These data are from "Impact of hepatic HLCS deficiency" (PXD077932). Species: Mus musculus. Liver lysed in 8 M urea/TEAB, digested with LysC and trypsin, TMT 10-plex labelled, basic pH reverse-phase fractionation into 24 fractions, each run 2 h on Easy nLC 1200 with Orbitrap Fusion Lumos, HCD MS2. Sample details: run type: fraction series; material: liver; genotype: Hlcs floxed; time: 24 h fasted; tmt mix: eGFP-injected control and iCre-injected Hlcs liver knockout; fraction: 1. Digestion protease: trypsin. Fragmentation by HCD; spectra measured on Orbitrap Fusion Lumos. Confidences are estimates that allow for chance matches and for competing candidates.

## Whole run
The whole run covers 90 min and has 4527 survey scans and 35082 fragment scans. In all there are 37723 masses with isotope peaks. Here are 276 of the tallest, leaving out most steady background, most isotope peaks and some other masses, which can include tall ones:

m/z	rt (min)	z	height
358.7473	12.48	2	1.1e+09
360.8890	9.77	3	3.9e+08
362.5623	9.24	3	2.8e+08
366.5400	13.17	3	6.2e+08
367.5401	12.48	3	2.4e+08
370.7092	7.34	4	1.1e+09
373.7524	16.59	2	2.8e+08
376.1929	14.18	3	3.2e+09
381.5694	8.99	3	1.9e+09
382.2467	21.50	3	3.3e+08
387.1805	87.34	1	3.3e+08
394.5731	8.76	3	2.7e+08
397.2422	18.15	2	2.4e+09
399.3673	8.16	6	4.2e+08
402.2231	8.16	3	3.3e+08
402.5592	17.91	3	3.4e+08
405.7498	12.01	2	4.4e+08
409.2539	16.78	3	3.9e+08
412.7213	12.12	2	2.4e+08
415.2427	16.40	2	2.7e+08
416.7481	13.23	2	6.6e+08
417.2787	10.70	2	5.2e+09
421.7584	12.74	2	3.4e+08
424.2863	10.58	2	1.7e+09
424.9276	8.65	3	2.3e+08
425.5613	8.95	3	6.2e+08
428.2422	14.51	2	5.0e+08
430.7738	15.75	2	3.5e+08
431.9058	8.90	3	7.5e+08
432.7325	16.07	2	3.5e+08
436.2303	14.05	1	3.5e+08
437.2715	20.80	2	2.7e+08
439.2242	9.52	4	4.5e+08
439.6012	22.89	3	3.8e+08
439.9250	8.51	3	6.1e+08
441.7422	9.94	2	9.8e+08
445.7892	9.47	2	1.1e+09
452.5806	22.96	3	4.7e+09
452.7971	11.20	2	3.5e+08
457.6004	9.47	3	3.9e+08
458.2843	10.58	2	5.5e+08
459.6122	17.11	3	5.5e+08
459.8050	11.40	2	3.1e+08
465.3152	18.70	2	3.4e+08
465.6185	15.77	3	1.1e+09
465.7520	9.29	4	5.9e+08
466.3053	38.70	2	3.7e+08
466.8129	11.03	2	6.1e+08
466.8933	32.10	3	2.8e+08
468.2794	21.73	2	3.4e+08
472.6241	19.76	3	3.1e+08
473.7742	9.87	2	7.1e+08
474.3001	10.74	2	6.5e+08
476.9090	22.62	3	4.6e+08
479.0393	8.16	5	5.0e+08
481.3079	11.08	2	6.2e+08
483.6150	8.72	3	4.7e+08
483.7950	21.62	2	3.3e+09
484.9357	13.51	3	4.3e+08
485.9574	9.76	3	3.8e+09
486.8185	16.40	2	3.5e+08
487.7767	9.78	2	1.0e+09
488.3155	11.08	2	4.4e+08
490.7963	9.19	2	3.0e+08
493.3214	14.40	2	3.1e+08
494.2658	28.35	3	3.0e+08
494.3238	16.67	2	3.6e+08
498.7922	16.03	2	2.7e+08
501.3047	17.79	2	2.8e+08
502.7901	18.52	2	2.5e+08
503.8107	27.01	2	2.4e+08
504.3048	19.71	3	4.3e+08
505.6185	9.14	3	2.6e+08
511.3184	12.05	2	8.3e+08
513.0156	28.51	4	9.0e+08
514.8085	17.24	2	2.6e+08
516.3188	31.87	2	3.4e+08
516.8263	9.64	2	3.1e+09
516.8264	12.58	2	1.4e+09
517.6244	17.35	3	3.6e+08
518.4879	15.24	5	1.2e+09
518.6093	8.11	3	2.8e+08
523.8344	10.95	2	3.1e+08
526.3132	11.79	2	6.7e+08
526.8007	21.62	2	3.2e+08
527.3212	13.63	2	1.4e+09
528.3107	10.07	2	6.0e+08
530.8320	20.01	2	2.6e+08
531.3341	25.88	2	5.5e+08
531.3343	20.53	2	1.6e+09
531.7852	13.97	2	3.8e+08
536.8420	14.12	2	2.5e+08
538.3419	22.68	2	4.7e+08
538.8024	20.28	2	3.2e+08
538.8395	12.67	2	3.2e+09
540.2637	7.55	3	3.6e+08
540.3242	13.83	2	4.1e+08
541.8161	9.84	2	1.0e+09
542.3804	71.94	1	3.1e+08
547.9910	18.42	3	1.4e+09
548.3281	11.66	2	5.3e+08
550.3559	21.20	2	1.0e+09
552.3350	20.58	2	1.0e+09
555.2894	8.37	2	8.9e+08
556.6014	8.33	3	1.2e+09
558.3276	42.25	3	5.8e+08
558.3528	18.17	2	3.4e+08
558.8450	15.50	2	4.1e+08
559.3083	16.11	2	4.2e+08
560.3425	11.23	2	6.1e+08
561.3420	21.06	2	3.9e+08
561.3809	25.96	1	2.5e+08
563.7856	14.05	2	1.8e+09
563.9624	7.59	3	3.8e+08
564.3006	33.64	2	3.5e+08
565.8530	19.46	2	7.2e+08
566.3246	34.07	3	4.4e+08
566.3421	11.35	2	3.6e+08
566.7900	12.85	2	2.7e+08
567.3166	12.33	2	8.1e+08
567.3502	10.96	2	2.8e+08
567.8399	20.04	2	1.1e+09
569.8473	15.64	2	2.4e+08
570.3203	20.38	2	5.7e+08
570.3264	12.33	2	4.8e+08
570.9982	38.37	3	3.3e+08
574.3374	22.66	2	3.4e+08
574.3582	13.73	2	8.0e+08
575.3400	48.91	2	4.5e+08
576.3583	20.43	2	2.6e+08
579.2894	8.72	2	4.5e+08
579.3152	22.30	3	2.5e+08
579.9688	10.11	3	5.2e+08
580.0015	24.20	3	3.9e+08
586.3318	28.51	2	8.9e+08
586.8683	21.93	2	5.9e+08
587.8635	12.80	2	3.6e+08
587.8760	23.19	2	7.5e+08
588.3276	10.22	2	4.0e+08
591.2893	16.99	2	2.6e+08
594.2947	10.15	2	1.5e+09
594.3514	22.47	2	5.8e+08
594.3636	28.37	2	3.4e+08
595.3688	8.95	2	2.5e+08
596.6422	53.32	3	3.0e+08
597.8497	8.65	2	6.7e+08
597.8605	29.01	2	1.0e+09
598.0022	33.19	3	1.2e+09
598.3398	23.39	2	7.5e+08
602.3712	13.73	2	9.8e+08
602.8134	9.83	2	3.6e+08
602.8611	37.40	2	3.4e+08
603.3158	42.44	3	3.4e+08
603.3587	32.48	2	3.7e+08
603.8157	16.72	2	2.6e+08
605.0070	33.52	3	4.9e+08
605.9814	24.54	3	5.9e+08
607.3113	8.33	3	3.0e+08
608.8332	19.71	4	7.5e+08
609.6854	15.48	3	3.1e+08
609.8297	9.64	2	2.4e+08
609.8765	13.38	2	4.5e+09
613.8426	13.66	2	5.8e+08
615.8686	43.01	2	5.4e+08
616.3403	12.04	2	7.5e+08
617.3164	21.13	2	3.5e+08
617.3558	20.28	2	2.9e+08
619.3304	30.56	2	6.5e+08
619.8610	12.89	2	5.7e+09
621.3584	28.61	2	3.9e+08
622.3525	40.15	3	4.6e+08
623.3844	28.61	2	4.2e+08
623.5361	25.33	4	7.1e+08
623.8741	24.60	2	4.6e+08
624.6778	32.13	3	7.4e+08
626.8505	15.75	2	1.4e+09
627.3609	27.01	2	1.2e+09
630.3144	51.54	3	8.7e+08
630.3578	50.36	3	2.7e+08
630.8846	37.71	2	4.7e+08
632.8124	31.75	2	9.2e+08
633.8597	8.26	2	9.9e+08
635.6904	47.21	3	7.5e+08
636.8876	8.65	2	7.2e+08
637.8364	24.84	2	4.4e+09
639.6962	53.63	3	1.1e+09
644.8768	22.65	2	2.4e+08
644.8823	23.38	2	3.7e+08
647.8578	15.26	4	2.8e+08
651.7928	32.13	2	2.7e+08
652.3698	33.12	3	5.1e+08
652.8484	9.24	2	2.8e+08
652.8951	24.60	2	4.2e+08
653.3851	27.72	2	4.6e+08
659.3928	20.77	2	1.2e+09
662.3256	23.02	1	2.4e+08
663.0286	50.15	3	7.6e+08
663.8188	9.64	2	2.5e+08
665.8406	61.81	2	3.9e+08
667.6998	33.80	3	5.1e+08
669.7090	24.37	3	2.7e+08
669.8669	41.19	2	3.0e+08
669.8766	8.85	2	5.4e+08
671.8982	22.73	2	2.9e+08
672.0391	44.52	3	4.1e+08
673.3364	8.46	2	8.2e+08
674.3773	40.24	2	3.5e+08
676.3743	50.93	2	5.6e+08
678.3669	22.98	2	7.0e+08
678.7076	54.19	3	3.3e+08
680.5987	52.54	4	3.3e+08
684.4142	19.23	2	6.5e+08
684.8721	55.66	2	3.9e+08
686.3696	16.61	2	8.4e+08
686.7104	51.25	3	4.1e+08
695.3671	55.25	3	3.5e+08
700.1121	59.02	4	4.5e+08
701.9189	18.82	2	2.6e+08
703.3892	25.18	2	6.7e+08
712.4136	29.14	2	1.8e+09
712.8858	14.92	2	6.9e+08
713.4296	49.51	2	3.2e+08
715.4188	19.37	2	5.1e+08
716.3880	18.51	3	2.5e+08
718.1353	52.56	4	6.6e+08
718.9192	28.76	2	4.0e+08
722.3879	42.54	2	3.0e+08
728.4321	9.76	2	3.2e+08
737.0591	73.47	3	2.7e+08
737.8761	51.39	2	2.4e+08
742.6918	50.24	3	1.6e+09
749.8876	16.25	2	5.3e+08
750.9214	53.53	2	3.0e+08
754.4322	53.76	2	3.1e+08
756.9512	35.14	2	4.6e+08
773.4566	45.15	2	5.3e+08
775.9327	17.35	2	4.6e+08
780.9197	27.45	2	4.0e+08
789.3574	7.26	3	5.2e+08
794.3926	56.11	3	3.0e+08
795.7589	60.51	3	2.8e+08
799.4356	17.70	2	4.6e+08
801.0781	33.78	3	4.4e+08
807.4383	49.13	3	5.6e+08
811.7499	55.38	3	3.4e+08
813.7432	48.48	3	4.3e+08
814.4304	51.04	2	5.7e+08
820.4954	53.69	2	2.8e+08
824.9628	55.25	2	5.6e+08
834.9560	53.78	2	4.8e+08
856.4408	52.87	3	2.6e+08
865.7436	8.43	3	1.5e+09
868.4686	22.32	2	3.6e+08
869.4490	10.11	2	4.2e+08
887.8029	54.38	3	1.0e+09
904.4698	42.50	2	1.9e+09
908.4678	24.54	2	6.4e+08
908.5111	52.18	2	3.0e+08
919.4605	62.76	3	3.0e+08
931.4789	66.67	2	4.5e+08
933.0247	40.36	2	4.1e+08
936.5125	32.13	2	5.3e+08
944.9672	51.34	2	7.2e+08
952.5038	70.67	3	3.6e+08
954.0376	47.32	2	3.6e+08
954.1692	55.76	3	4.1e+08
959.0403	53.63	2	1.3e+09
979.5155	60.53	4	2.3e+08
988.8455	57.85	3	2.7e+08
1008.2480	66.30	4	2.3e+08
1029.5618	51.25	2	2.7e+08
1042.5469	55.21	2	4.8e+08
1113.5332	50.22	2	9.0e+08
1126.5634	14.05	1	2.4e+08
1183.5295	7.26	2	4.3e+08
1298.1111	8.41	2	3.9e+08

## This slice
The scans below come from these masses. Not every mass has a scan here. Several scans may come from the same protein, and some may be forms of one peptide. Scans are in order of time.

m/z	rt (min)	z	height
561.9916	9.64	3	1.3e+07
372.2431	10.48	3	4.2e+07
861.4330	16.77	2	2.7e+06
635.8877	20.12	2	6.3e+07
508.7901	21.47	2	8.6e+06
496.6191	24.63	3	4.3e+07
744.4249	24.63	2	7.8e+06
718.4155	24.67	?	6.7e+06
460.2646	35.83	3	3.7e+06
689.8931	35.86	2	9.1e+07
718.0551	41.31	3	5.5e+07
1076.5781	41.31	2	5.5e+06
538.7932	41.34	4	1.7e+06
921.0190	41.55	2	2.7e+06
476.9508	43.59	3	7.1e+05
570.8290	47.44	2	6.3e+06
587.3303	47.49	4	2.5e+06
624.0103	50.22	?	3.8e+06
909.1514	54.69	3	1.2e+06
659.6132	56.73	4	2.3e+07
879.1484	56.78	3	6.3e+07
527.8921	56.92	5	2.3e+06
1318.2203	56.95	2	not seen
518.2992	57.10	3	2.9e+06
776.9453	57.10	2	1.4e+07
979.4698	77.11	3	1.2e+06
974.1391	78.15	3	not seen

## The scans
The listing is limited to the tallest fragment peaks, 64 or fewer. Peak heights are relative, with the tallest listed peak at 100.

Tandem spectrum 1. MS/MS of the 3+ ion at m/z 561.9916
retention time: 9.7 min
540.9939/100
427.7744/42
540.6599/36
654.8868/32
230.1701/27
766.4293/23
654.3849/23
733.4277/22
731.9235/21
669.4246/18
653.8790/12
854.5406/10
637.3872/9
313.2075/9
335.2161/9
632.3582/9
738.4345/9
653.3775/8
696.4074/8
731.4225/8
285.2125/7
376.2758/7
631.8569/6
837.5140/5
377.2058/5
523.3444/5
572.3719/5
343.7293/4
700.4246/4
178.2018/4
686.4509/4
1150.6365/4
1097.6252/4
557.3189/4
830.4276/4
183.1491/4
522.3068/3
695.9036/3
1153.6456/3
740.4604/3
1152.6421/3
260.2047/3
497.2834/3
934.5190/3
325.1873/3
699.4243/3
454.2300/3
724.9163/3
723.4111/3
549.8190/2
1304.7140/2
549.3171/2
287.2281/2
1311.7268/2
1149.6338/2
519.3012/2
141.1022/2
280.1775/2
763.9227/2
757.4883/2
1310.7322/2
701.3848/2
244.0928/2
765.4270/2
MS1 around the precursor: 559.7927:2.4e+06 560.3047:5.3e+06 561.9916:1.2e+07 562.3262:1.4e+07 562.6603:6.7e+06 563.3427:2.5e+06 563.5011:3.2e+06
Potential peptides: {"[+229.1629]-M[+15.9949]PINEPAPGRK[+229.1629]": "99%"}
Peaks accounted for: whole tag 230.1701, int(PIN) 325.1873, y4-17^2 335.2161, y4^2 343.7293, y1 376.2758, b1 377.2058, y6^2 427.7744, int(PINE) 454.2300, b3-64 523.3444, precursor-64^3 540.6599, y8^2 549.3171, y8^2+i 549.8190, y3-17 572.3719, b4-64 637.3872, y10^2 654.3849, y10^2+i 654.8868, y4-17 669.4246, y4 686.4509, b4 701.3848, y5-17 740.4604, y5 757.4883, b5-64 766.4293, b5 830.4276, y6-17 837.5140, y6 854.5406, b7-64 934.5190, y8 1097.6252

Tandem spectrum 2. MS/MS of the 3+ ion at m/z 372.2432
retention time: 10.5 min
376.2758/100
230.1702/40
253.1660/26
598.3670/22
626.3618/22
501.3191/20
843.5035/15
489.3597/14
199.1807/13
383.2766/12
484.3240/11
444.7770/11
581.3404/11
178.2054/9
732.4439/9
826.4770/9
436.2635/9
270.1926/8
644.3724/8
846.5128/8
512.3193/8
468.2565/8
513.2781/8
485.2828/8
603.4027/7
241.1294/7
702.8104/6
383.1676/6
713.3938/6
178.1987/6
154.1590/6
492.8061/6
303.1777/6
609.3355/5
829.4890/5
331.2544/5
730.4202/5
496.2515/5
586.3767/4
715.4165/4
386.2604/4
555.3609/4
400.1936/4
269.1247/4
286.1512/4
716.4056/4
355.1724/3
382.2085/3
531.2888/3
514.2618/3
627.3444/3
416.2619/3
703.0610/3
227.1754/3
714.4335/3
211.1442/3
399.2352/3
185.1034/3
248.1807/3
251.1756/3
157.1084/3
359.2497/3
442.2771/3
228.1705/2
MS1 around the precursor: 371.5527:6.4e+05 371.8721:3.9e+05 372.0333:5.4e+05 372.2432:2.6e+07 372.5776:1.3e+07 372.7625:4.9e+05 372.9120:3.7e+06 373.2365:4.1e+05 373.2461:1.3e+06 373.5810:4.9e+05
Potential peptides: {"LLRENLK[+229.1629]": "99%"}
Peaks accounted for: a2 199.1807, b2 227.1754, whole tag 230.1702, int(LR) 270.1926, int(RE) 286.1512, y1-17 359.2497, y1 376.2758, b3 383.2766, int(LRE) 399.2352, int(REN) 400.1936, y5-17^2 436.2635, y5^2 444.7770, a4 484.3240, y2 489.3597, y6-17^2 492.8061, y6^2 501.3191, b4 512.3193, int(LREN) 513.2781, y3-17 586.3767, a5 598.3670, y3 603.4027, b5-17 609.3355, b5 626.3618, y4-18 714.4335, y4-17 715.4165, y4 732.4439

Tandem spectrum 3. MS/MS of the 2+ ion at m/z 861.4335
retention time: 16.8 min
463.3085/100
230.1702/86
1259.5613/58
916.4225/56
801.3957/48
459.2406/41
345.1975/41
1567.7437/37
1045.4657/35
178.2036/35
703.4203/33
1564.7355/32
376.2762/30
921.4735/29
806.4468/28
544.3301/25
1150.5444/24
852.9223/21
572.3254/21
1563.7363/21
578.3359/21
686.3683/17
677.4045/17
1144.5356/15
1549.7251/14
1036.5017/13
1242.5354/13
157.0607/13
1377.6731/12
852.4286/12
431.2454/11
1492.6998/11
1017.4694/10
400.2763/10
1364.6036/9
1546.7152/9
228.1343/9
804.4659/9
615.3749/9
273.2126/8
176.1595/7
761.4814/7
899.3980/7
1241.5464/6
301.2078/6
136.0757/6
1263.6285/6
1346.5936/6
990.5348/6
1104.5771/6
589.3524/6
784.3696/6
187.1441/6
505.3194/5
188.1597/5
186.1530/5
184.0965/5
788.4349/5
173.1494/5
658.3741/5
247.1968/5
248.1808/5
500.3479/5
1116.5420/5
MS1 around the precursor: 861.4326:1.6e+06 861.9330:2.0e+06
Potential peptides: {"[+229.1629]-DNLNDDEVDSK[+229.1629]": "99%"}
Peaks accounted for: int(NL) 228.1343, whole tag 230.1702, b1 345.1975, y1 376.2762, a2 431.2454, b2 459.2406, y2 463.3085, a3 544.3301, b3 572.3254, y3 578.3359, a4 658.3741, y4 677.4045, b4 686.3683, b5-17 784.3696, y5-18 788.4349, b5 801.3957, y5 806.4468, precursor-18^2 852.4286, precursor-17^2 852.9223, b6-17 899.3980, b6 916.4225, y6 921.4735, a7 1017.4694, y7 1036.5017, b7 1045.4657, a8 1116.5420, b8 1144.5356, y8 1150.5444, b9-18 1241.5464, b9-17 1242.5354, b9 1259.5613, y9 1263.6285, b10 1346.5936, y10 1377.6731

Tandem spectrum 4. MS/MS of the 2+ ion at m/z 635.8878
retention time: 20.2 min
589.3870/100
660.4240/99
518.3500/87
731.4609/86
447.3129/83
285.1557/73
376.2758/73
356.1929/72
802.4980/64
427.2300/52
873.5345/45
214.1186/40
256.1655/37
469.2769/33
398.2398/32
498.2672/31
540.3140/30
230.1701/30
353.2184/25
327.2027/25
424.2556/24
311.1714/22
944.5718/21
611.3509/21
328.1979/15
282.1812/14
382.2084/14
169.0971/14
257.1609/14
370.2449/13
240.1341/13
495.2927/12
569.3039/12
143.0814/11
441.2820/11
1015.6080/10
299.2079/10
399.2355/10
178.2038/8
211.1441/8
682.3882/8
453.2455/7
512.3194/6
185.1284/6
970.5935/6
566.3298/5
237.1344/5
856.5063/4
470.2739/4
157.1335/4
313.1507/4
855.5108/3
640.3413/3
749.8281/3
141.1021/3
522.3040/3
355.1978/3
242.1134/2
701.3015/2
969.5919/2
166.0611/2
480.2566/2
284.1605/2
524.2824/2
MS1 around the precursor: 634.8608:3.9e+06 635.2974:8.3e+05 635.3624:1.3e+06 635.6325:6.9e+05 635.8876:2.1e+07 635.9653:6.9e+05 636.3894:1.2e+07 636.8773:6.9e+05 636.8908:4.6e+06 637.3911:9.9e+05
Potential peptides: no reliable match

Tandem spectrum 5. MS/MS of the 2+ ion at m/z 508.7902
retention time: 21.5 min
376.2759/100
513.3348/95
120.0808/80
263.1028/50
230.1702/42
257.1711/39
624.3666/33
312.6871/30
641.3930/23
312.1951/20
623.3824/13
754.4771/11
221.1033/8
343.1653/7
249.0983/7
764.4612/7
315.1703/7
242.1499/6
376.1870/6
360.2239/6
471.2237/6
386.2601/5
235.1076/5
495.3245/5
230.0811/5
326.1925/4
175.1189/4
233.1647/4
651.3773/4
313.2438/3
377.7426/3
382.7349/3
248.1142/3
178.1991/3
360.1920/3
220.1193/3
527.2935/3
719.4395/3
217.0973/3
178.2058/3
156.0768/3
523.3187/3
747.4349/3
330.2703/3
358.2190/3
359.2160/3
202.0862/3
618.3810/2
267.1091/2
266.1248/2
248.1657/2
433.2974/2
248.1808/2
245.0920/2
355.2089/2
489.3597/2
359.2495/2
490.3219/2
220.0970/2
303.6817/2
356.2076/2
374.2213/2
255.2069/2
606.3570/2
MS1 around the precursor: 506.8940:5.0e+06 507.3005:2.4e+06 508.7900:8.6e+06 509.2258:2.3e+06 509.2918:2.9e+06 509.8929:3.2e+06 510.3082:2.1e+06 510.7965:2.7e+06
Potential peptides: {"FDLAGHK[+229.1629]": "70%"}
Peaks accounted for: immonium F 120.0808, whole tag 230.1702, a2 235.1076, int(LAG) 242.1499, b2-18 245.0920, b2 263.1028, int(AGH) 266.1248, y4-17^2 312.6871, y1-17 359.2495, b3 376.1870, y1 376.2759, y5^2 377.7426, y2-18 495.3245, y2 513.3348, y4-18 623.3824, y4-17 624.3666, y4 641.3930, y5 754.4771

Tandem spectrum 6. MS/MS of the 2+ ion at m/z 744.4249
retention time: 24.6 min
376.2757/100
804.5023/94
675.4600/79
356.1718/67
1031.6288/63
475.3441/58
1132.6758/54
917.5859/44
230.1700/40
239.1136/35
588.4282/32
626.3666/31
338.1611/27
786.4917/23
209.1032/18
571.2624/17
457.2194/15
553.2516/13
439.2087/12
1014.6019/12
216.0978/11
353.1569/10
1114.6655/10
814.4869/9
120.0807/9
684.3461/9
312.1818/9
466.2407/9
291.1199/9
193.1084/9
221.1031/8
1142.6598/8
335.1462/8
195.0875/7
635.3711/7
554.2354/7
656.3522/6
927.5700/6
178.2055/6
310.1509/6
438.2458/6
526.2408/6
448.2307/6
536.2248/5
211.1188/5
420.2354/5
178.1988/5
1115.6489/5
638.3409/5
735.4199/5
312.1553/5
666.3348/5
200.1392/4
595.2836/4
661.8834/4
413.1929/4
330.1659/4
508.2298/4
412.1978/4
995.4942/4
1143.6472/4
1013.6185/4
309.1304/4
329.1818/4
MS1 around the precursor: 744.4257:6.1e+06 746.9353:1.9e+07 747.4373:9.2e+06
Potential peptides: {"FAHTNIESLVK[+229.1629]": "99%"}
Peaks accounted for: immonium F 120.0807, int(AH) 209.1032, int(HT-28) 211.1188, int(TN) 216.0978, int(HT-18) 221.1031, whole tag 230.1700, int(HT) 239.1136, int(AHT) 310.1509, int(IES-18) 312.1553, int(TNI) 329.1818, int(IES) 330.1659, int(HTN-18) 335.1462, b3-18 338.1611, int(HTN) 353.1569, b3 356.1718, y1 376.2757, b4-18 439.2087, b4 457.2194, int(HTNI) 466.2407, y2 475.3441, b5-18 553.2516, b5-17 554.2354, b5 571.2624, y3 588.4282, y9-18^2 626.3666, y9^2 635.3711, a6 656.3522, y10-18^2 661.8834, b6-18 666.3348, y4 675.4600, b6 684.3461, precursor-18^2 735.4199, y5-18 786.4917, y5 804.5023, y6 917.5859, b9-18 995.4942, y7-18 1013.6185, y7-17 1014.6019, y7 1031.6288, y8-18 1114.6655, y8-17 1115.6489, y8 1132.6758

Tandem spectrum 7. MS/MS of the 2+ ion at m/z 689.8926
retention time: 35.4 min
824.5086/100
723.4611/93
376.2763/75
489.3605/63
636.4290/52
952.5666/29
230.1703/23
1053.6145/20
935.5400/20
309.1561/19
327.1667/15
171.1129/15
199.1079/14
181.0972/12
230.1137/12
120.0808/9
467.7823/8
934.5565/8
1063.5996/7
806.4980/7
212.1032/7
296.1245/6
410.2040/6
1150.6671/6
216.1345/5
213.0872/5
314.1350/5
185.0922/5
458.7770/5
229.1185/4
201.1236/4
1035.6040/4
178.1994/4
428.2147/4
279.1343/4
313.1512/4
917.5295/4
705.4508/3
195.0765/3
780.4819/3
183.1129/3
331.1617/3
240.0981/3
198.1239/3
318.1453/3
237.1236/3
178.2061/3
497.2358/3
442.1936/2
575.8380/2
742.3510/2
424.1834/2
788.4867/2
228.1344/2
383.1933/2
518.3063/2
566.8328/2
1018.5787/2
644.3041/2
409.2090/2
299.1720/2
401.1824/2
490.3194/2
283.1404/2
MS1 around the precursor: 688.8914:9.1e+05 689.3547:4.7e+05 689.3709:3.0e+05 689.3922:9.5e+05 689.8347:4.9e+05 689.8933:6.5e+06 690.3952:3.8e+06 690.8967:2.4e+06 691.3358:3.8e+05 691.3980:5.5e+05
Potential peptides: {"LDPTQTSFLK[+229.1629]": "99%"}
Peaks accounted for: immonium F 120.0808, int(PT-28) 171.1129, int(PT-18) 181.0972, int(DP-28) 185.0922, int(PT) 199.1079, a2 201.1236, int(TQ-18) 212.1032, int(DP) 213.0872, b2 229.1185, int(TQ) 230.1137, whole tag 230.1703, int(DPT-18) 296.1245, int(PTQ-18) 309.1561, int(TQT-18) 313.1512, int(DPT) 314.1350, int(PTQ) 327.1667, int(TQT) 331.1617, y1 376.2763, b4-18 409.2090, int(PTQT) 428.2147, int(DPTQ) 442.1936, y6-18^2 467.7823, y2 489.3605, y7-18^2 518.3063, y8-18^2 566.8328, y8^2 575.8380, y3 636.4290, y4-18 705.4508, y4 723.4611, y5-18 806.4980, y5 824.5086, y6-18 934.5565, y6-17 935.5400, y6 952.5666, y7-18 1035.6040, y7 1053.6145, y8 1150.6671

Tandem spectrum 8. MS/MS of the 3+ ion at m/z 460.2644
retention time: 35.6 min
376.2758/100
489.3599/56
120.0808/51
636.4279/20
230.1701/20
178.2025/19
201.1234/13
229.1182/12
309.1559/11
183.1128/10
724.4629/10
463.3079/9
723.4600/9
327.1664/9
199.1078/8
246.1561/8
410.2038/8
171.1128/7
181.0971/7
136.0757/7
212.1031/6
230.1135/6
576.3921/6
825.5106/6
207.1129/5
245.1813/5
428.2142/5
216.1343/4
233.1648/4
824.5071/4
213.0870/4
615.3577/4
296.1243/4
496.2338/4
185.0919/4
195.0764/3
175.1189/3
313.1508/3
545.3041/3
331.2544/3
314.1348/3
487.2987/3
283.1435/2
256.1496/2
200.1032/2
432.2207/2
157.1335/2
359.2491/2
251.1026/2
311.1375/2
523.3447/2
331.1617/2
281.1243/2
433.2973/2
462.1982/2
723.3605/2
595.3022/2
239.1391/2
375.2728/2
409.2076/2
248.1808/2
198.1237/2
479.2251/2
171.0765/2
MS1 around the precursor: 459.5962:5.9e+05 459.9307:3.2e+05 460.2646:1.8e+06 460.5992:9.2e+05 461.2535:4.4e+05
Same neutral mass as scan 7, in a different charge state and at about the same time. Recurring here: that scan's b2, y1, y2, y3, y4 and y5.
Potential peptides: {"LDPTQTSFLK[+229.1629]": "99%"}
Peaks accounted for: immonium F 120.0808, int(PT-28) 171.1128, int(PT-18) 181.0971, int(DP-28) 185.0919, int(PT) 199.1078, a2 201.1234, int(TQ-18) 212.1031, int(DP) 213.0870, b2 229.1182, int(TQ) 230.1135, whole tag 230.1701, y2^2 245.1813, int(DPT-18) 296.1243, int(PTQ-18) 309.1559, int(TQT-18) 313.1508, int(DPT) 314.1348, int(PTQ) 327.1664, int(TQT) 331.1617, y1-17 359.2491, y1 376.2758, b4-18 409.2076, int(PTQT) 428.2142, y2 489.3599, y3 636.4279, y4 723.4600, y5 824.5071

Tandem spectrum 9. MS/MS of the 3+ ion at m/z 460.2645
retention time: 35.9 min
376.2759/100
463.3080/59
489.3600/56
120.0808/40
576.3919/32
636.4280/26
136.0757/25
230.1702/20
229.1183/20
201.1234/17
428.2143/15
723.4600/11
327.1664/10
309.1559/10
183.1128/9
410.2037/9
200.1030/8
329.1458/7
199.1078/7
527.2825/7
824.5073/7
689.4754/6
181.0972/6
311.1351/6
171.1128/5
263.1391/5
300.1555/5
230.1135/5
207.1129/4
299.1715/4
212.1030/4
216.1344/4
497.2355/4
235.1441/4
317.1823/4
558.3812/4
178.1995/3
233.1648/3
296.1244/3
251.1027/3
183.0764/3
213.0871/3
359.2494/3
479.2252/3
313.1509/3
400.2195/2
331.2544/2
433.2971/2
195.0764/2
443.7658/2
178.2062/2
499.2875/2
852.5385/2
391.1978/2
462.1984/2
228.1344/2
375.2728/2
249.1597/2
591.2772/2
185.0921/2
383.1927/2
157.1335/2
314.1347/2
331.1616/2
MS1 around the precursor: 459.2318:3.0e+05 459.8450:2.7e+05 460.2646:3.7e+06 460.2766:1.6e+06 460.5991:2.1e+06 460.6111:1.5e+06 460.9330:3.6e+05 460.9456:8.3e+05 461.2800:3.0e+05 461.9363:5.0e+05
Same precursor as scan 8 and at about the same time. Recurring here: scan 8's b2, y1, y2, y3, y4 and y5.
Potential peptides: {"LDPTQTSFLK[+229.1629]": "99%"}
Peaks accounted for: immonium F 120.0808, int(PT-28) 171.1128, int(PT-18) 181.0972, int(DP-28) 185.0921, int(PT) 199.1078, a2 201.1234, int(TQ-18) 212.1030, int(DP) 213.0871, b2 229.1183, int(TQ) 230.1135, whole tag 230.1702, int(DPT-18) 296.1244, int(PTQ-18) 309.1559, int(TQT-18) 313.1509, int(DPT) 314.1347, int(PTQ) 327.1664, int(TQT) 331.1616, y1-17 359.2494, y1 376.2759, int(PTQT) 428.2143, y2 489.3600, y3 636.4280, y4 723.4600, y5 824.5073

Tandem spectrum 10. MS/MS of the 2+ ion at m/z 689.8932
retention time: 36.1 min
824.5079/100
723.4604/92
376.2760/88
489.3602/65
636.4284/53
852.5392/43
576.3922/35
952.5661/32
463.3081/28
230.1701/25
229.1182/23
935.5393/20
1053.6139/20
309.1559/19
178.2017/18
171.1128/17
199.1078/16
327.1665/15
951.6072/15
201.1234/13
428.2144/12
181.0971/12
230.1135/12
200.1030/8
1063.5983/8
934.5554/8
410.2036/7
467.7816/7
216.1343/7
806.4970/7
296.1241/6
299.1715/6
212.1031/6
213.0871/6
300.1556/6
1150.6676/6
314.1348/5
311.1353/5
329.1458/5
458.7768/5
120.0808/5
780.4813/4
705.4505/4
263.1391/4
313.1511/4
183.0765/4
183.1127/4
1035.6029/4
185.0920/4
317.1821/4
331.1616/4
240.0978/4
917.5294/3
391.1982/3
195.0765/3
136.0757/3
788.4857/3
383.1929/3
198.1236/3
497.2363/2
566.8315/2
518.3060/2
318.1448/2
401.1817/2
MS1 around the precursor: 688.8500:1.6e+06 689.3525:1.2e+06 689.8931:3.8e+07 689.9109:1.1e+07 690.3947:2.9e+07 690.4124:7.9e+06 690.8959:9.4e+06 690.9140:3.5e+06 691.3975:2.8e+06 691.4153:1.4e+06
Same neutral mass as scan 9, in a different charge state and at about the same time. Recurring here: scan 9's b2, y1, y2, y3, y4 and y5.
Potential peptides: {"LDPTQTSFLK[+229.1629]": "99%"}
Peaks accounted for: immonium F 120.0808, int(PT-28) 171.1128, int(PT-18) 181.0971, int(DP-28) 185.0920, int(PT) 199.1078, a2 201.1234, int(TQ-18) 212.1031, int(DP) 213.0871, b2 229.1182, int(TQ) 230.1135, whole tag 230.1701, int(DPT-18) 296.1241, int(PTQ-18) 309.1559, int(TQT-18) 313.1511, int(DPT) 314.1348, int(PTQ) 327.1665, int(TQT) 331.1616, y1 376.2760, int(PTQT) 428.2144, y6-18^2 467.7816, y2 489.3602, y7-18^2 518.3060, y8-18^2 566.8315, y3 636.4284, y4-18 705.4505, y4 723.4604, y5-18 806.4970, y5 824.5079, y6-18 934.5554, y6-17 935.5393, y6 952.5661, y7-18 1035.6029, y7 1053.6139, y8 1150.6676

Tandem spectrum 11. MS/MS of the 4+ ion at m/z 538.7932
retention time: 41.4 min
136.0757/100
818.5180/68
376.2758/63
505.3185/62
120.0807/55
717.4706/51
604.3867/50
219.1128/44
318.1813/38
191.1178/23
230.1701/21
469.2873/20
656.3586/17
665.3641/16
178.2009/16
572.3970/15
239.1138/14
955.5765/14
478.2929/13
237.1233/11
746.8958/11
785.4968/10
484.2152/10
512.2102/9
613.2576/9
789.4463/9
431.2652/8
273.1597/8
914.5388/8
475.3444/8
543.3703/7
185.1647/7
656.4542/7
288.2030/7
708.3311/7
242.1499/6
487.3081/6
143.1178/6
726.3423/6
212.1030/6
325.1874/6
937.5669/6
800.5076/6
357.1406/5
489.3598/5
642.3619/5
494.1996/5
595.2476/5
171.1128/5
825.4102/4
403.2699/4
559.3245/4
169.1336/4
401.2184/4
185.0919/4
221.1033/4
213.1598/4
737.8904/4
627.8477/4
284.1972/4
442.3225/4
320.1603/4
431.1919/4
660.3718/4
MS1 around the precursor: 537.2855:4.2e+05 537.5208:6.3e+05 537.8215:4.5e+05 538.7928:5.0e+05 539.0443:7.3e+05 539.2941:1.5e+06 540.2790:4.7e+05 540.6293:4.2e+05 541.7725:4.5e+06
Potential peptides: {"FAVLQTYGDTTHTLVEK[+229.1629]": "99%"}
Peaks accounted for: immonium F 120.0807, immonium Y 136.0757, int(AV-28) 143.1178, int(AV) 171.1128, int(VL-28) 185.1647, a2 191.1178, int(VL) 213.1598, b2 219.1128, int(TH-18) 221.1033, whole tag 230.1701, int(TH) 239.1138, int(LQ) 242.1499, int(AVL) 284.1972, b3 318.1813, y1 376.2758, a4 403.2699, b4 431.2652, y6-18^2 469.2873, y6^2 478.2929, y2-18 487.3081, y2 505.3185, b5 559.3245, y3 604.3867, y9-18^2 627.8477, b6-18 642.3619, y10-18^2 656.3586, b6 660.3718, y10^2 665.3641, y4 717.4706, y11-18^2 737.8904, y11^2 746.8958, y5-18 800.5076, y5 818.5180, y6-18 937.5669, y6 955.5765

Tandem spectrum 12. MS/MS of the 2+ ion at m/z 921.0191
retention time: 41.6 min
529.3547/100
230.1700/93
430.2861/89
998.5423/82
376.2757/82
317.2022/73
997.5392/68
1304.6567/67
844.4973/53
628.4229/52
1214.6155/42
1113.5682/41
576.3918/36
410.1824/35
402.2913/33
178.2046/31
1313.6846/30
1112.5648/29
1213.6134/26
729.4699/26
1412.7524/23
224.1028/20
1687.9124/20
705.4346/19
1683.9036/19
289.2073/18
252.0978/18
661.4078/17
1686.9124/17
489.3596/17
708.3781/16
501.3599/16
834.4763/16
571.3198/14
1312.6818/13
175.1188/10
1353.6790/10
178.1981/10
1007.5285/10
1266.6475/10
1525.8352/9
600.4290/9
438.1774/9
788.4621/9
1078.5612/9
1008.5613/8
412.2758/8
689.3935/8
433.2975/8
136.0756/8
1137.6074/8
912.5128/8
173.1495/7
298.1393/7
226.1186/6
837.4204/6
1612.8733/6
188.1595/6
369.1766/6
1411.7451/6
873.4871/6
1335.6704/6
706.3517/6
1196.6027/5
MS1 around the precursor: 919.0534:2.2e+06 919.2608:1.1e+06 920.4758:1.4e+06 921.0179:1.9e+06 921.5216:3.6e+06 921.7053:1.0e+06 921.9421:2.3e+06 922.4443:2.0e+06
Potential peptides: {"[+229.1629]-SIVVTN[+0.9840]YEESIK[+229.1629]": "99%"}
Peaks accounted for: immonium Y 136.0756, whole tag 230.1700, a1 289.2073, b1 317.2022, y1 376.2757, a2 402.2913, b2-18 412.2758, b2 430.2861, y2 489.3596, a3 501.3599, b3 529.3547, y3 576.3918, a4 600.4290, b4 628.4229, y4 705.4346, b5 729.4699, y5 834.4763, b6 844.4973, precursor-17^2 912.5128, y6 997.5392, y6+i 998.5423, y7 1112.5648, y8 1213.6134, y9 1312.6818, y10 1411.7451

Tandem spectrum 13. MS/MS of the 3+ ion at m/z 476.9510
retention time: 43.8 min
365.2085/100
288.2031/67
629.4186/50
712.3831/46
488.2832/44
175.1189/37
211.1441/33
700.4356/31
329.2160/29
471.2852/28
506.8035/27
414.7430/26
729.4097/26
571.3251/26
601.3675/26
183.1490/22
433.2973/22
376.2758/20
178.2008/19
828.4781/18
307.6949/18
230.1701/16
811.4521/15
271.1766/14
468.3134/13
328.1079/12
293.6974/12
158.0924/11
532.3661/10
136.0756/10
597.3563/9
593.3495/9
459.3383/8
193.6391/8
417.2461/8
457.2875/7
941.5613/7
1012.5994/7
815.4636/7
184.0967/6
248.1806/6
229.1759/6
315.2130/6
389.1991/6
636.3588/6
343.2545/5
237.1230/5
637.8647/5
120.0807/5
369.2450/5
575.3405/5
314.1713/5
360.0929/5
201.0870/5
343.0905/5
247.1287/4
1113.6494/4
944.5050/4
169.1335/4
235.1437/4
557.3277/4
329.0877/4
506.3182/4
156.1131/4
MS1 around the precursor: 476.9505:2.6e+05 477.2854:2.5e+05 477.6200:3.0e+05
Potential peptides: {"[+229.1629]-RVEDVIAELR": "99%"}
Peaks accounted for: y1-17 158.0924, y1 175.1189, b1^2 193.6391, int(AE) 201.0870, whole tag 230.1701, y2-17 271.1766, y2 288.2031, b3^2 307.6949, int(IAE) 314.1713, b4^2 365.2085, b5^2 414.7430, y3 417.2461, b2-17 468.3134, b6^2 471.2852, y4 488.2832, b7^2 506.8035, b8^2 571.3251, b3-17 597.3563, y5 601.3675, y6 700.4356, b4-17 712.3831, b4 729.4097, b5-17 811.4521, y7 815.4636, b5 828.4781, b6 941.5613, y8 944.5050, b7 1012.5994

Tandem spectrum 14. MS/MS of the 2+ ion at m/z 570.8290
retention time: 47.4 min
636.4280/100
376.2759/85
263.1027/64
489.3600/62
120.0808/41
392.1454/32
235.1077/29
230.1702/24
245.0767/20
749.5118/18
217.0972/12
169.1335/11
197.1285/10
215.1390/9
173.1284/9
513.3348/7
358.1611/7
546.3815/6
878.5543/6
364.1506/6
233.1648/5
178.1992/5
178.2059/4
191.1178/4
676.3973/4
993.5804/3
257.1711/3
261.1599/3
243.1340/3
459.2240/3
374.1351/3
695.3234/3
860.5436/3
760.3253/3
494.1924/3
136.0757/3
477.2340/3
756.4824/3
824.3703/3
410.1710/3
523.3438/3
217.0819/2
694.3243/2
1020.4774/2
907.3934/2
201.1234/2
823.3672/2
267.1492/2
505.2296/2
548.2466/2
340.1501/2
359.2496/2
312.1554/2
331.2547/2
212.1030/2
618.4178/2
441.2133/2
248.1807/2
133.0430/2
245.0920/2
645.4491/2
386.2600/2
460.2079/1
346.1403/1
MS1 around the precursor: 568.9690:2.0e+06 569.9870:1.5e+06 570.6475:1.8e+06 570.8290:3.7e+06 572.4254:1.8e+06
Potential peptides: {"FDEIFLK[+229.1629]": "99%"}
Peaks accounted for: immonium F 120.0808, int(EI-28) 215.1390, int(DE-28) 217.0819, whole tag 230.1702, int(IF-28) 233.1648, a2 235.1077, int(EI) 243.1340, int(DE) 245.0767, b2-18 245.0920, int(IF) 261.1599, b2 263.1027, int(DEI-18) 340.1501, int(DEI) 358.1611, y1-17 359.2496, a3 364.1506, b3-18 374.1351, y1 376.2759, b3 392.1454, a4 477.2340, y2 489.3600, b4 505.2296, y3-18 618.4178, y3 636.4280, y4 749.5118, y5-18 860.5436, y5 878.5543, y6 993.5804

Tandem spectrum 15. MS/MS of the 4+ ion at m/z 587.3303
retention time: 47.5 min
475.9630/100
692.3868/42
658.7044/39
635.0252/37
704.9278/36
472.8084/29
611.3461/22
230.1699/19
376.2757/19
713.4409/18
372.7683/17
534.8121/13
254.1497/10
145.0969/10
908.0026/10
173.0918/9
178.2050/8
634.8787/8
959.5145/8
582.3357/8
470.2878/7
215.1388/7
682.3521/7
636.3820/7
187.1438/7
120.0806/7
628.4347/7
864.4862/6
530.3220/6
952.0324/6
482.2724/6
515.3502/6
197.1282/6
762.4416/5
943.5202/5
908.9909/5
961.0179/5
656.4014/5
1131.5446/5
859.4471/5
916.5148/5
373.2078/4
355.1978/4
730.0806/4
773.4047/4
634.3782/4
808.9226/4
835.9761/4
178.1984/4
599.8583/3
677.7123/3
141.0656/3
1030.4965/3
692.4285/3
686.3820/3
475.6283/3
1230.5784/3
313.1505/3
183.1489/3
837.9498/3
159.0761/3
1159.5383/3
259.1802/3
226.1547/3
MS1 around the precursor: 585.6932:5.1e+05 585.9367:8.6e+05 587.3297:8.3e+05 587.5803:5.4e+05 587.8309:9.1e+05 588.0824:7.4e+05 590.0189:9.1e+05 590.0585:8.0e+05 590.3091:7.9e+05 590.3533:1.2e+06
Potential peptides: {"GTITAASGFDPLRDAEVLRK[+229.1629]": "99%"}
Peaks accounted for: immonium F 120.0806, b2-18 141.0656, int(TA-28) 145.0969, b2 159.0761, int(TA) 173.0918, int(TI-28) 187.1438, int(TI-18) 197.1282, int(TI) 215.1388, whole tag 230.1699, b3-18 254.1497, b4-18 355.1978, y4^2 372.7683, b4 373.2078, y1 376.2757, y6^2 472.8084, y10^3 475.9630, int(DPLR) 482.2724, y2-17 515.3502, y7^2 530.3220, y13^3 582.3357, y8-17^2 599.8583, y14^3 611.3461, y3-17 628.4347, y15^3 635.0252, y9-17^2 656.4014, y16^3 658.7044, int(PLRDAE) 682.3521, y17^3 692.3868, y10-17^2 704.9278, y10^2 713.4409, y18^3 730.0806, y11-17^2 762.4416, y12-17^2 835.9761, y13-17^2 864.4862, y14-17^2 908.0026, y14^2 916.5148, y15-17^2 943.5202, y15^2 952.0324

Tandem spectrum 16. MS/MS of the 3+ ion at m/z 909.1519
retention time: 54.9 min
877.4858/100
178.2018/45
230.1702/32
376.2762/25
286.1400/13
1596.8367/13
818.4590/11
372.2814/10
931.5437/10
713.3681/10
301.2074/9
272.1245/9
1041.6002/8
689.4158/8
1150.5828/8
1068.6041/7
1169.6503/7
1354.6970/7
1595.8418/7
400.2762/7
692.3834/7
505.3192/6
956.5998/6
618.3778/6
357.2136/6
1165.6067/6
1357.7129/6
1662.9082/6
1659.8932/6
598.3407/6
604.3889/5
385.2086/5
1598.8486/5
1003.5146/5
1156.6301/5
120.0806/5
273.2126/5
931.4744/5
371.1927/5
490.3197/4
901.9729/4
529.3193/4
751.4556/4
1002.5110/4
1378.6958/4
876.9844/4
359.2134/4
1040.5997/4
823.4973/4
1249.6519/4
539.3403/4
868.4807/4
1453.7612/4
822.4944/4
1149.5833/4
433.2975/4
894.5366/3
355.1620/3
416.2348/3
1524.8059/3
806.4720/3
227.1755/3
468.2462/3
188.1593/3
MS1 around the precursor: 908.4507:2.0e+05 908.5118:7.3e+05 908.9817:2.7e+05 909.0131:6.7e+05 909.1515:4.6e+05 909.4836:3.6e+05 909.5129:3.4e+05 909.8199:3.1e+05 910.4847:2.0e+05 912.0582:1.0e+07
Potential peptides: {"IGDVVLSIDGISAQGMTHLEAQNK[+229.1629]": "90%"}
Peaks accounted for: whole tag 230.1702, b3 286.1400, a4 357.2136, y1 376.2762, b4 385.2086, y2 490.3197, y3 618.3778, y4 689.4158, y5 818.4590, y6 931.5437, y7 1068.6041, b12 1169.6503, y10 1357.7129

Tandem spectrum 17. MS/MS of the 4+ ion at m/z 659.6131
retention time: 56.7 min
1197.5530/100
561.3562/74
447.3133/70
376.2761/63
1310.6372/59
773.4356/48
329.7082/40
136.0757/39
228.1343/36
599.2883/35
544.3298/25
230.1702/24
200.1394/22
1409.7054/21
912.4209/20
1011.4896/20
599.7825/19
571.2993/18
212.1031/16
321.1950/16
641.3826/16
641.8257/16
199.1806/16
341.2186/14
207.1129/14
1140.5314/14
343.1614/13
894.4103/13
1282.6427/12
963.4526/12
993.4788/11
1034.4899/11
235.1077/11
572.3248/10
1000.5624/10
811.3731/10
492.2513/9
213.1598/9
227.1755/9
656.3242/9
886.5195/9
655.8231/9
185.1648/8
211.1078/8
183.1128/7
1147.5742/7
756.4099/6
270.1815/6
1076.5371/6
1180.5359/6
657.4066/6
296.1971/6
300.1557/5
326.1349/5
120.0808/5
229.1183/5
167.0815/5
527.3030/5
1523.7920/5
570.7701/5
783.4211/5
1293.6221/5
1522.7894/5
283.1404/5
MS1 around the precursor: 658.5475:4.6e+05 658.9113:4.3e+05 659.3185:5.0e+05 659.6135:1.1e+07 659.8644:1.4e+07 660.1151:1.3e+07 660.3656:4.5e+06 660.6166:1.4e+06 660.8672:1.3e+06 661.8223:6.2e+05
Potential peptides: {"YALNHPDTVEGLVLINIDPNAK[+229.1629]": "99%"}
Peaks accounted for: immonium Y 136.0757, int(LV-28) 185.1648, int(LI-28) 199.1806, int(LN-28) 200.1394, a2 207.1129, int(VE-18) 211.1078, int(PN) 212.1031, int(LV) 213.1598, int(LI) 227.1755, int(LN) 228.1343, int(VE) 229.1183, whole tag 230.1702, b2 235.1077, int(GLV) 270.1815, int(PNA) 283.1404, int(EGL) 300.1557, y4-17^2 321.1950, y4^2 329.7082, int(LIN) 341.2186, int(NID) 343.1614, y1 376.2761, y2 447.3133, y3-17 544.3298, y3 561.3562, b10^2 570.7701, a5 571.2993, b5 599.2883, y4-17 641.3826, b12^2 655.8231, b12^2+i 656.3242, y5-17 756.4099, y5 773.4356, b7 811.3731, y6 886.5195, b8-18 894.4103, b8 912.4209, b9-18 993.4788, y7 1000.5624, b9 1011.4896, b10 1140.5314, b11-17 1180.5359, b11 1197.5530, a12 1282.6427, b12-17 1293.6221, b12 1310.6372, b13 1409.7054, b14 1522.7894, b14+i 1523.7920

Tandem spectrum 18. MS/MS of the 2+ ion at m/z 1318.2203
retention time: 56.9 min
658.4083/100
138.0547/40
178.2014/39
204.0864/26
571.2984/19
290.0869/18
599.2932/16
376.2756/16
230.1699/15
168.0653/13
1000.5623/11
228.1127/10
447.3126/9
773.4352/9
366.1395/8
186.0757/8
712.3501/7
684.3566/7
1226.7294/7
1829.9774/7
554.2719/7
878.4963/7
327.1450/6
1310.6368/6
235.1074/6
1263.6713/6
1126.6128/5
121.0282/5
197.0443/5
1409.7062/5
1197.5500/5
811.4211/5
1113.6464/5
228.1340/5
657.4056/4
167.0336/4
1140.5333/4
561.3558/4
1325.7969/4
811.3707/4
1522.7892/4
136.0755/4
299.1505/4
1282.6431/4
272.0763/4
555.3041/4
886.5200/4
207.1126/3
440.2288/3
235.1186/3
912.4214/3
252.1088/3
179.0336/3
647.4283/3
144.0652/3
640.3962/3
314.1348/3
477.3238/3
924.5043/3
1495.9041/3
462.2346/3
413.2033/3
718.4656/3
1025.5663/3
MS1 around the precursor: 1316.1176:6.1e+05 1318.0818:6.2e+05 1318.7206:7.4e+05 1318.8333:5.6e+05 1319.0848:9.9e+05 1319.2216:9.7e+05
Same neutral mass as scan 17, at another charge and at about the same time. Shared peaks include that scan's b13, b14, y1, y2, y3, y5, y6 and y7.
Potential peptides: {"YALNHPDTVEGLVLINIDPNAK[+229.1629]": "99%"}
Peaks accounted for: immonium Y 136.0755, a2 207.1126, int(LN) 228.1340, whole tag 230.1699, b2 235.1074, int(HP) 235.1186, int(NH) 252.1088, int(PDT) 314.1348, y1 376.2756, int(PDTV) 413.2033, y2 447.3126, b4 462.2346, y3 561.3558, a5 571.2984, b5 599.2932, y4-18 640.3962, y4 658.4083, y5 773.4352, b7 811.3707, y6 886.5200, b8 912.4214, y7 1000.5623, y8 1113.6464, b10 1140.5333, b11 1197.5500, y9 1226.7294, a12 1282.6431, b12 1310.6368, y10 1325.7969, b13 1409.7062, y12 1495.9041, b14 1522.7892

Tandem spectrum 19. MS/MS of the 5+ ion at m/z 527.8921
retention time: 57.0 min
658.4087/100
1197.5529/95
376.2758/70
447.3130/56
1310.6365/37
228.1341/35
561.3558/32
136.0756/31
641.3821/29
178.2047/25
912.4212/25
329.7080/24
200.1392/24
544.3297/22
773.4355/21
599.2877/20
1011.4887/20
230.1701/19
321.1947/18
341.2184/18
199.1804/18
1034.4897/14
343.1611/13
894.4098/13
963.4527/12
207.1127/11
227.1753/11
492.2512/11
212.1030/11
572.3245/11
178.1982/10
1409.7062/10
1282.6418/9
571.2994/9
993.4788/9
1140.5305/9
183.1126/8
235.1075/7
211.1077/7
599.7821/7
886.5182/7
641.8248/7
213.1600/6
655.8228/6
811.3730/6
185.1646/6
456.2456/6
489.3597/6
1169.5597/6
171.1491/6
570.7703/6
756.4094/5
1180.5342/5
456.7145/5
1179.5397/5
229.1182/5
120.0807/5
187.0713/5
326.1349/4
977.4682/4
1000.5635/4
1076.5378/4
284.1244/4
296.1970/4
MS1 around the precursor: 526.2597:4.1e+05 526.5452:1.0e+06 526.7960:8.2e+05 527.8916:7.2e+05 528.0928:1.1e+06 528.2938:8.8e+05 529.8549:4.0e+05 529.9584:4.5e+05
The same neutral mass as scan 17, at another charge and at about the same time. Shared peaks include that scan's b13, y1, y2, y3, y4^2, y5, y6 and y7.
Potential peptides: {"YALNHPDTVEGLVLINIDPNAK[+229.1629]": "99%"}
Peaks accounted for: immonium Y 136.0756, int(LV-28) 185.1646, int(EG) 187.0713, int(LI-28) 199.1804, int(LN-28) 200.1392, a2 207.1127, int(VE-18) 211.1077, int(PN) 212.1030, int(LV) 213.1600, int(LI) 227.1753, int(LN) 228.1341, int(VE) 229.1182, whole tag 230.1701, b2 235.1075, y4-17^2 321.1947, y4^2 329.7080, int(LIN) 341.2184, int(NID) 343.1611, y1 376.2758, y2 447.3130, int(INID) 456.2456, b8^2 456.7145, y3-17 544.3297, y3 561.3558, b10^2 570.7703, a5 571.2994, b5 599.2877, y4-17 641.3821, b12^2 655.8228, y4 658.4087, y5-17 756.4094, y5 773.4355, b7 811.3730, y6 886.5182, b8-18 894.4098, b8 912.4212, b9-18 993.4788, y7 1000.5635, b9 1011.4887, b10 1140.5305, a11 1169.5597, b11-18 1179.5397, b11-17 1180.5342, b11 1197.5529, a12 1282.6418, b12 1310.6365, b13 1409.7062

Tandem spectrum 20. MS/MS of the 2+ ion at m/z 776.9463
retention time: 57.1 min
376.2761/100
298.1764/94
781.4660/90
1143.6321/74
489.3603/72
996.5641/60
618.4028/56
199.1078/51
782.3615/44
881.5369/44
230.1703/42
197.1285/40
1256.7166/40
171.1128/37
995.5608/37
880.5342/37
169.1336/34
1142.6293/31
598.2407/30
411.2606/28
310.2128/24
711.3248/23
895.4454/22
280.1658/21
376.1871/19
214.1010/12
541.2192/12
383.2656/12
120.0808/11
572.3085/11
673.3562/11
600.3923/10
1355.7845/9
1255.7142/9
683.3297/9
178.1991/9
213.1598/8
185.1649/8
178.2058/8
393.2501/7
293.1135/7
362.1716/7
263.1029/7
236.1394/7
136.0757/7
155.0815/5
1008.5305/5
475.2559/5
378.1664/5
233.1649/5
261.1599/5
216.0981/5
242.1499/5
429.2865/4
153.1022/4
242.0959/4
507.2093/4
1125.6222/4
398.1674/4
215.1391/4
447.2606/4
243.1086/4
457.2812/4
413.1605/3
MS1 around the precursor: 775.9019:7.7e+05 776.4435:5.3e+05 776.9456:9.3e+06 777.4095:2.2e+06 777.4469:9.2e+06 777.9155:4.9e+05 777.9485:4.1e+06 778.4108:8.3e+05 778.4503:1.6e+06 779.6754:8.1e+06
Potential peptides: {"TPVLFDVYEIK[+229.1629]": "99%"}
Peaks accounted for: immonium F 120.0808, immonium Y 136.0757, int(PV-28) 169.1336, a2 171.1128, int(VL-28) 185.1649, int(PV) 197.1285, b2 199.1078, int(VL) 213.1598, whole tag 230.1703, int(LF-28) 233.1649, int(LF) 261.1599, int(FD) 263.1029, b3-18 280.1658, int(YE) 293.1135, b3 298.1764, int(PVL) 310.2128, int(FDV) 362.1716, int(LFD) 376.1871, y1 376.2761, int(DVY) 378.1664, a4 383.2656, b4-18 393.2501, b4 411.2606, int(PVLF) 457.2812, int(VLFD) 475.2559, y2 489.3603, int(DVYE) 507.2093, int(PVLFD) 572.3085, y3-18 600.3923, y3 618.4028, b6 673.3562, y4 781.4660, y5 880.5342, y6 995.5608, y7 1142.6293, y8 1255.7142

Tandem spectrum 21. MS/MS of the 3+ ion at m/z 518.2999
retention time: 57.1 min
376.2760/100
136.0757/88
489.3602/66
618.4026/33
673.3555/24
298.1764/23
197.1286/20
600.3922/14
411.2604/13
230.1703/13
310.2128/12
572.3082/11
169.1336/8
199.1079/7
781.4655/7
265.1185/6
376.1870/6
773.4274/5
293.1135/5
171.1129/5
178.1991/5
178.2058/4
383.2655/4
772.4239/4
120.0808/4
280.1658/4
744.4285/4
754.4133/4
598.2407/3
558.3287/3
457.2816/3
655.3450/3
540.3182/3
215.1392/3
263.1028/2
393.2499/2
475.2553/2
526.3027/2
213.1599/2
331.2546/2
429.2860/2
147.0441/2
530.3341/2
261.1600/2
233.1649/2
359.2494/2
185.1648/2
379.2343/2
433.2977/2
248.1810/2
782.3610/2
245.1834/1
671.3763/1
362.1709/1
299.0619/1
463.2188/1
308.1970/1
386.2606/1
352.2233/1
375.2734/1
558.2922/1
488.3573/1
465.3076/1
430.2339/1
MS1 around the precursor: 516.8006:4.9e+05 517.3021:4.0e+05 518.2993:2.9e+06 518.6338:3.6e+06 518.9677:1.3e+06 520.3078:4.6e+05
The same neutral mass as scan 20, at another charge and at about the same time. The peaks in common include scan 20's b2, b3, b4, b6, y1, y2, y3 and y4.
Potential peptides: {"TPVLFDVYEIK[+229.1629]": "99%"}
Peaks accounted for: immonium F 120.0808, immonium Y 136.0757, int(PV-28) 169.1336, a2 171.1129, int(VL-28) 185.1648, int(PV) 197.1286, b2 199.1079, int(VL) 213.1599, whole tag 230.1703, int(LF-28) 233.1649, y2^2 245.1834, int(LF) 261.1600, int(FD) 263.1028, int(YE-28) 265.1185, b3-18 280.1658, int(YE) 293.1135, b3 298.1764, int(PVL) 310.2128, y1-17 359.2494, int(FDV) 362.1709, int(LFD) 376.1870, y1 376.2760, a4 383.2655, b4-18 393.2499, b4 411.2604, int(PVLF) 457.2816, int(VLFD) 475.2553, y2 489.3602, a5 530.3341, b5-18 540.3182, b5 558.3287, int(PVLFD) 572.3082, y3-18 600.3922, y3 618.4026, b6-18 655.3450, int(PVLFDV) 671.3763, b6 673.3555, a7 744.4285, b7-18 754.4133, b7 772.4239, y4 781.4655

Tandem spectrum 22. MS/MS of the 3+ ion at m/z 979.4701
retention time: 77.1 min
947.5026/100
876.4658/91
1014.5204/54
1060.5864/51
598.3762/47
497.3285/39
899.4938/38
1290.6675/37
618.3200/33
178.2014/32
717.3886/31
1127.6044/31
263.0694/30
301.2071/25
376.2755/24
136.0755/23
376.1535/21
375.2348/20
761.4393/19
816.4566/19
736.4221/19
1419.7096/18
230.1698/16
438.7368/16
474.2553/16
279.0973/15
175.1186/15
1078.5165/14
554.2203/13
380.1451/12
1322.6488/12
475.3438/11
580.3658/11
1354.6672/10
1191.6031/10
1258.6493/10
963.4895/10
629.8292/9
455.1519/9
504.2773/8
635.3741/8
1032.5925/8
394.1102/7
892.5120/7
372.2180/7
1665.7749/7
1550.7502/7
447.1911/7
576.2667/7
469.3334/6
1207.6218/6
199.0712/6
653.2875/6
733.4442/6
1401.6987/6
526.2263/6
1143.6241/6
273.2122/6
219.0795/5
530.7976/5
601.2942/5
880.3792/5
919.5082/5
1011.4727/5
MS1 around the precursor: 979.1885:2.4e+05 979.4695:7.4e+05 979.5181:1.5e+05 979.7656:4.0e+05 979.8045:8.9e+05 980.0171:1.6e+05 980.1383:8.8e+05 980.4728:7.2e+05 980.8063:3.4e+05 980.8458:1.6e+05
Potential peptides: {"[+229.1629]-APVTYDALM[+15.9949]DMEYLDM[+15.9949]VVNESLR": "98%"}
Peaks accounted for: immonium Y 136.0755, y1 175.1186, whole tag 230.1698, int(M[+15.9949]D) 263.0694, a1 273.2122, int(YD) 279.0973, b1 301.2071, y3 375.2348, int(LM[+15.9949]D) 376.1535, int(TYD) 380.1451, int(M[+15.9949]DM) 394.1102, int(DALM[+15.9949]) 447.1911, a3 469.3334, b3 497.3285, y4 504.2773, int(PVTYD) 576.2667, b4-18 580.3658, b4 598.3762, y5-17 601.2942, y5 618.3200, y6 717.3886, a5 733.4442, b5 761.4393, y7 816.4566, b6 876.4658, y8-64 899.4938, a7 919.5082, b7 947.5026, y8 963.4895, y9-64 1014.5204, a8 1032.5925, b8 1060.5864, y9 1078.5165, y10-64 1127.6044, b9-64 1143.6241, y10 1191.6031, b9 1207.6218, b10-64 1258.6493, y11-64 1290.6675, b10 1322.6488, y11 1354.6672, y12-64 1419.7096, y13-64 1550.7502, y14-64 1665.7749

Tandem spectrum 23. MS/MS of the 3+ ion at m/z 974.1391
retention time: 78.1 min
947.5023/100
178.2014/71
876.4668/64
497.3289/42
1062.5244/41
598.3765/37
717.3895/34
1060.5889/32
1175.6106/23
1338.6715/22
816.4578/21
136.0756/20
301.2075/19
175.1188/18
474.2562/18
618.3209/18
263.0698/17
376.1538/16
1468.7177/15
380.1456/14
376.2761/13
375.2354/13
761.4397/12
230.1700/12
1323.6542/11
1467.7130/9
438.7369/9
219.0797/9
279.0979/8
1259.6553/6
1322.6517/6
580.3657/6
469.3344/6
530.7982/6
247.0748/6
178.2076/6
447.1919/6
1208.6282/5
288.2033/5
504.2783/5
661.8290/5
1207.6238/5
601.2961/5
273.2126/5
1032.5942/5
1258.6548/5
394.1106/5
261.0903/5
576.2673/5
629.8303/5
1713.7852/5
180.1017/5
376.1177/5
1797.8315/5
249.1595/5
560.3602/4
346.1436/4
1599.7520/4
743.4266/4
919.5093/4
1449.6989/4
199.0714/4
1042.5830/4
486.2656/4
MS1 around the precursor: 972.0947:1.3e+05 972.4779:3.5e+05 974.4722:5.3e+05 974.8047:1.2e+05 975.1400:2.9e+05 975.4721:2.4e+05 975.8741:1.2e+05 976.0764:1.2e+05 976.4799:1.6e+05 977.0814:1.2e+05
Relative to scan 22, the neutral mass is about 15.99 Da lighter. The peaks in common include that scan's b9, b10, y1, y3, y4, y5, y6 and y7. Shifted by that mass: scan 22's y9 to 1062.5244, y10 to 1175.6106, y11 to 1338.6715.
Potential peptides: {"[+229.1629]-APVTYDALM[+15.9949]DMEYLDMVVNESLR": "99%"}
Peaks accounted for: immonium Y 136.0756, y1 175.1188, int(DM-28) 219.0797, whole tag 230.1700, int(DM) 247.0748, int(ME) 261.0903, int(M[+15.9949]D) 263.0698, a1 273.2126, int(YD) 279.0979, y2 288.2033, b1 301.2075, int(DMV) 346.1436, y3 375.2354, int(DME) 376.1177, int(LM[+15.9949]D) 376.1538, int(TYD) 380.1456, int(M[+15.9949]DM) 394.1106, int(DALM[+15.9949]) 447.1919, a3 469.3344, y8^2 474.2562, y4-18 486.2656, b3 497.3289, y4 504.2783, int(PVTYD) 576.2673, b4-18 580.3657, b4 598.3765, y5-17 601.2961, y5 618.3209, y6 717.3895, b5-18 743.4266, b5 761.4397, y7 816.4578, b6 876.4668, a7 919.5093, b7 947.5023, a8 1032.5942, b8-18 1042.5830, b8 1060.5889, y9 1062.5244, y10 1175.6106, b9 1207.6238, b9+i 1208.6282, b10-64 1258.6548, b10-64+i 1259.6553, b10 1322.6517, y11 1338.6715, y12-18 1449.6989, y12 1467.7130, y12+i 1468.7177, y14 1713.7852

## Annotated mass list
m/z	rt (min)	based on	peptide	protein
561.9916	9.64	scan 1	[+229.1629]-M[+15.9949]PINEPAPGRK[+229.1629]	Hpd
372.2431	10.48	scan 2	LLRENLK[+229.1629]	Hpd (or a close relative)
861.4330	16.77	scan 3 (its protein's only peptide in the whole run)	[+229.1629]-DNLNDDEVDSK[+229.1629]	Lyn (rests on one peptide)
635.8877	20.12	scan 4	not assigned	-
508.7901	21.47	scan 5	FDLAGHK[+229.1629] (uncertain)	-
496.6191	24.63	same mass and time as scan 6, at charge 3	FAHTNIESLVK[+229.1629]	Pdia3
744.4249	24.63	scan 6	FAHTNIESLVK[+229.1629]	Pdia3
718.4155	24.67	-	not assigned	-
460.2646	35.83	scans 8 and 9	LDPTQTSFLK[+229.1629]	Ndrg2
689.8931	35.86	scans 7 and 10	LDPTQTSFLK[+229.1629]	Ndrg2
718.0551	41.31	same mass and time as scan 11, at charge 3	FAVLQTYGDTTHTLVEK[+229.1629]	Hpd
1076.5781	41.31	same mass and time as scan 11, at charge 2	FAVLQTYGDTTHTLVEK[+229.1629]	Hpd
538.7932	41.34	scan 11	FAVLQTYGDTTHTLVEK[+229.1629]	Hpd
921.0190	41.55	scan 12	[+229.1629]-SIVVTN[+0.9840]YEESIK[+229.1629]	Hpd
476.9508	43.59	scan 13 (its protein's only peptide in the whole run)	[+229.1629]-RVEDVIAELR	Abcg8 (rests on one peptide)
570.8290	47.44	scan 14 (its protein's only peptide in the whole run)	FDEIFLK[+229.1629]	Eps15l1 (rests on one peptide)
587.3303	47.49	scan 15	GTITAASGFDPLRDAEVLRK[+229.1629]	Anxa11
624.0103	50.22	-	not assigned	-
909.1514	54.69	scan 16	IGDVVLSIDGISAQGMTHLEAQNK[+229.1629]	Pdlim5
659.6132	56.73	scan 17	YALNHPDTVEGLVLINIDPNAK[+229.1629]	Ndrg2
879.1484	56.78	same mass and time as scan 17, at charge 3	YALNHPDTVEGLVLINIDPNAK[+229.1629]	Ndrg2
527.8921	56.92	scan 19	YALNHPDTVEGLVLINIDPNAK[+229.1629]	Ndrg2
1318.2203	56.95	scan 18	YALNHPDTVEGLVLINIDPNAK[+229.1629]	Ndrg2
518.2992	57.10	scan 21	TPVLFDVYEIK[+229.1629]	Anxa11
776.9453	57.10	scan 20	TPVLFDVYEIK[+229.1629]	Anxa11
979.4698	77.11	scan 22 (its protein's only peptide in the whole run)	[+229.1629]-APVTYDALM[+15.9949]DMEYLDM[+15.9949]VVNESLR	Cyp3a25 (rests on one peptide)
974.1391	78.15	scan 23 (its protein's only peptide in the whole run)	[+229.1629]-APVTYDALM[+15.9949]DMEYLDMVVNESLR	Cyp3a25 (rests on one peptide)

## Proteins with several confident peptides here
- Scans 1, 2, 11 and 12: 4 peptides of 4-hydroxyphenylpyruvate dioxygenase (Hpd, P49429). These scans cover residues 133-149, 226-248 and 298-304 of its 393 residues. 1 of the peptides could also come from a close relative.
- Scans 7, 8, 9, 10, 17, 18 and 19: 2 peptides of Protein NDRG2 (Ndrg2, Q9QYG0). These scans cover residues 155-176 and 278-287 of its 371 residues.
- Scans 15, 20 and 21: 2 peptides of Annexin A11 (Anxa11, P97384). These scans cover residues 190-209 and 270-280 of its 503 residues.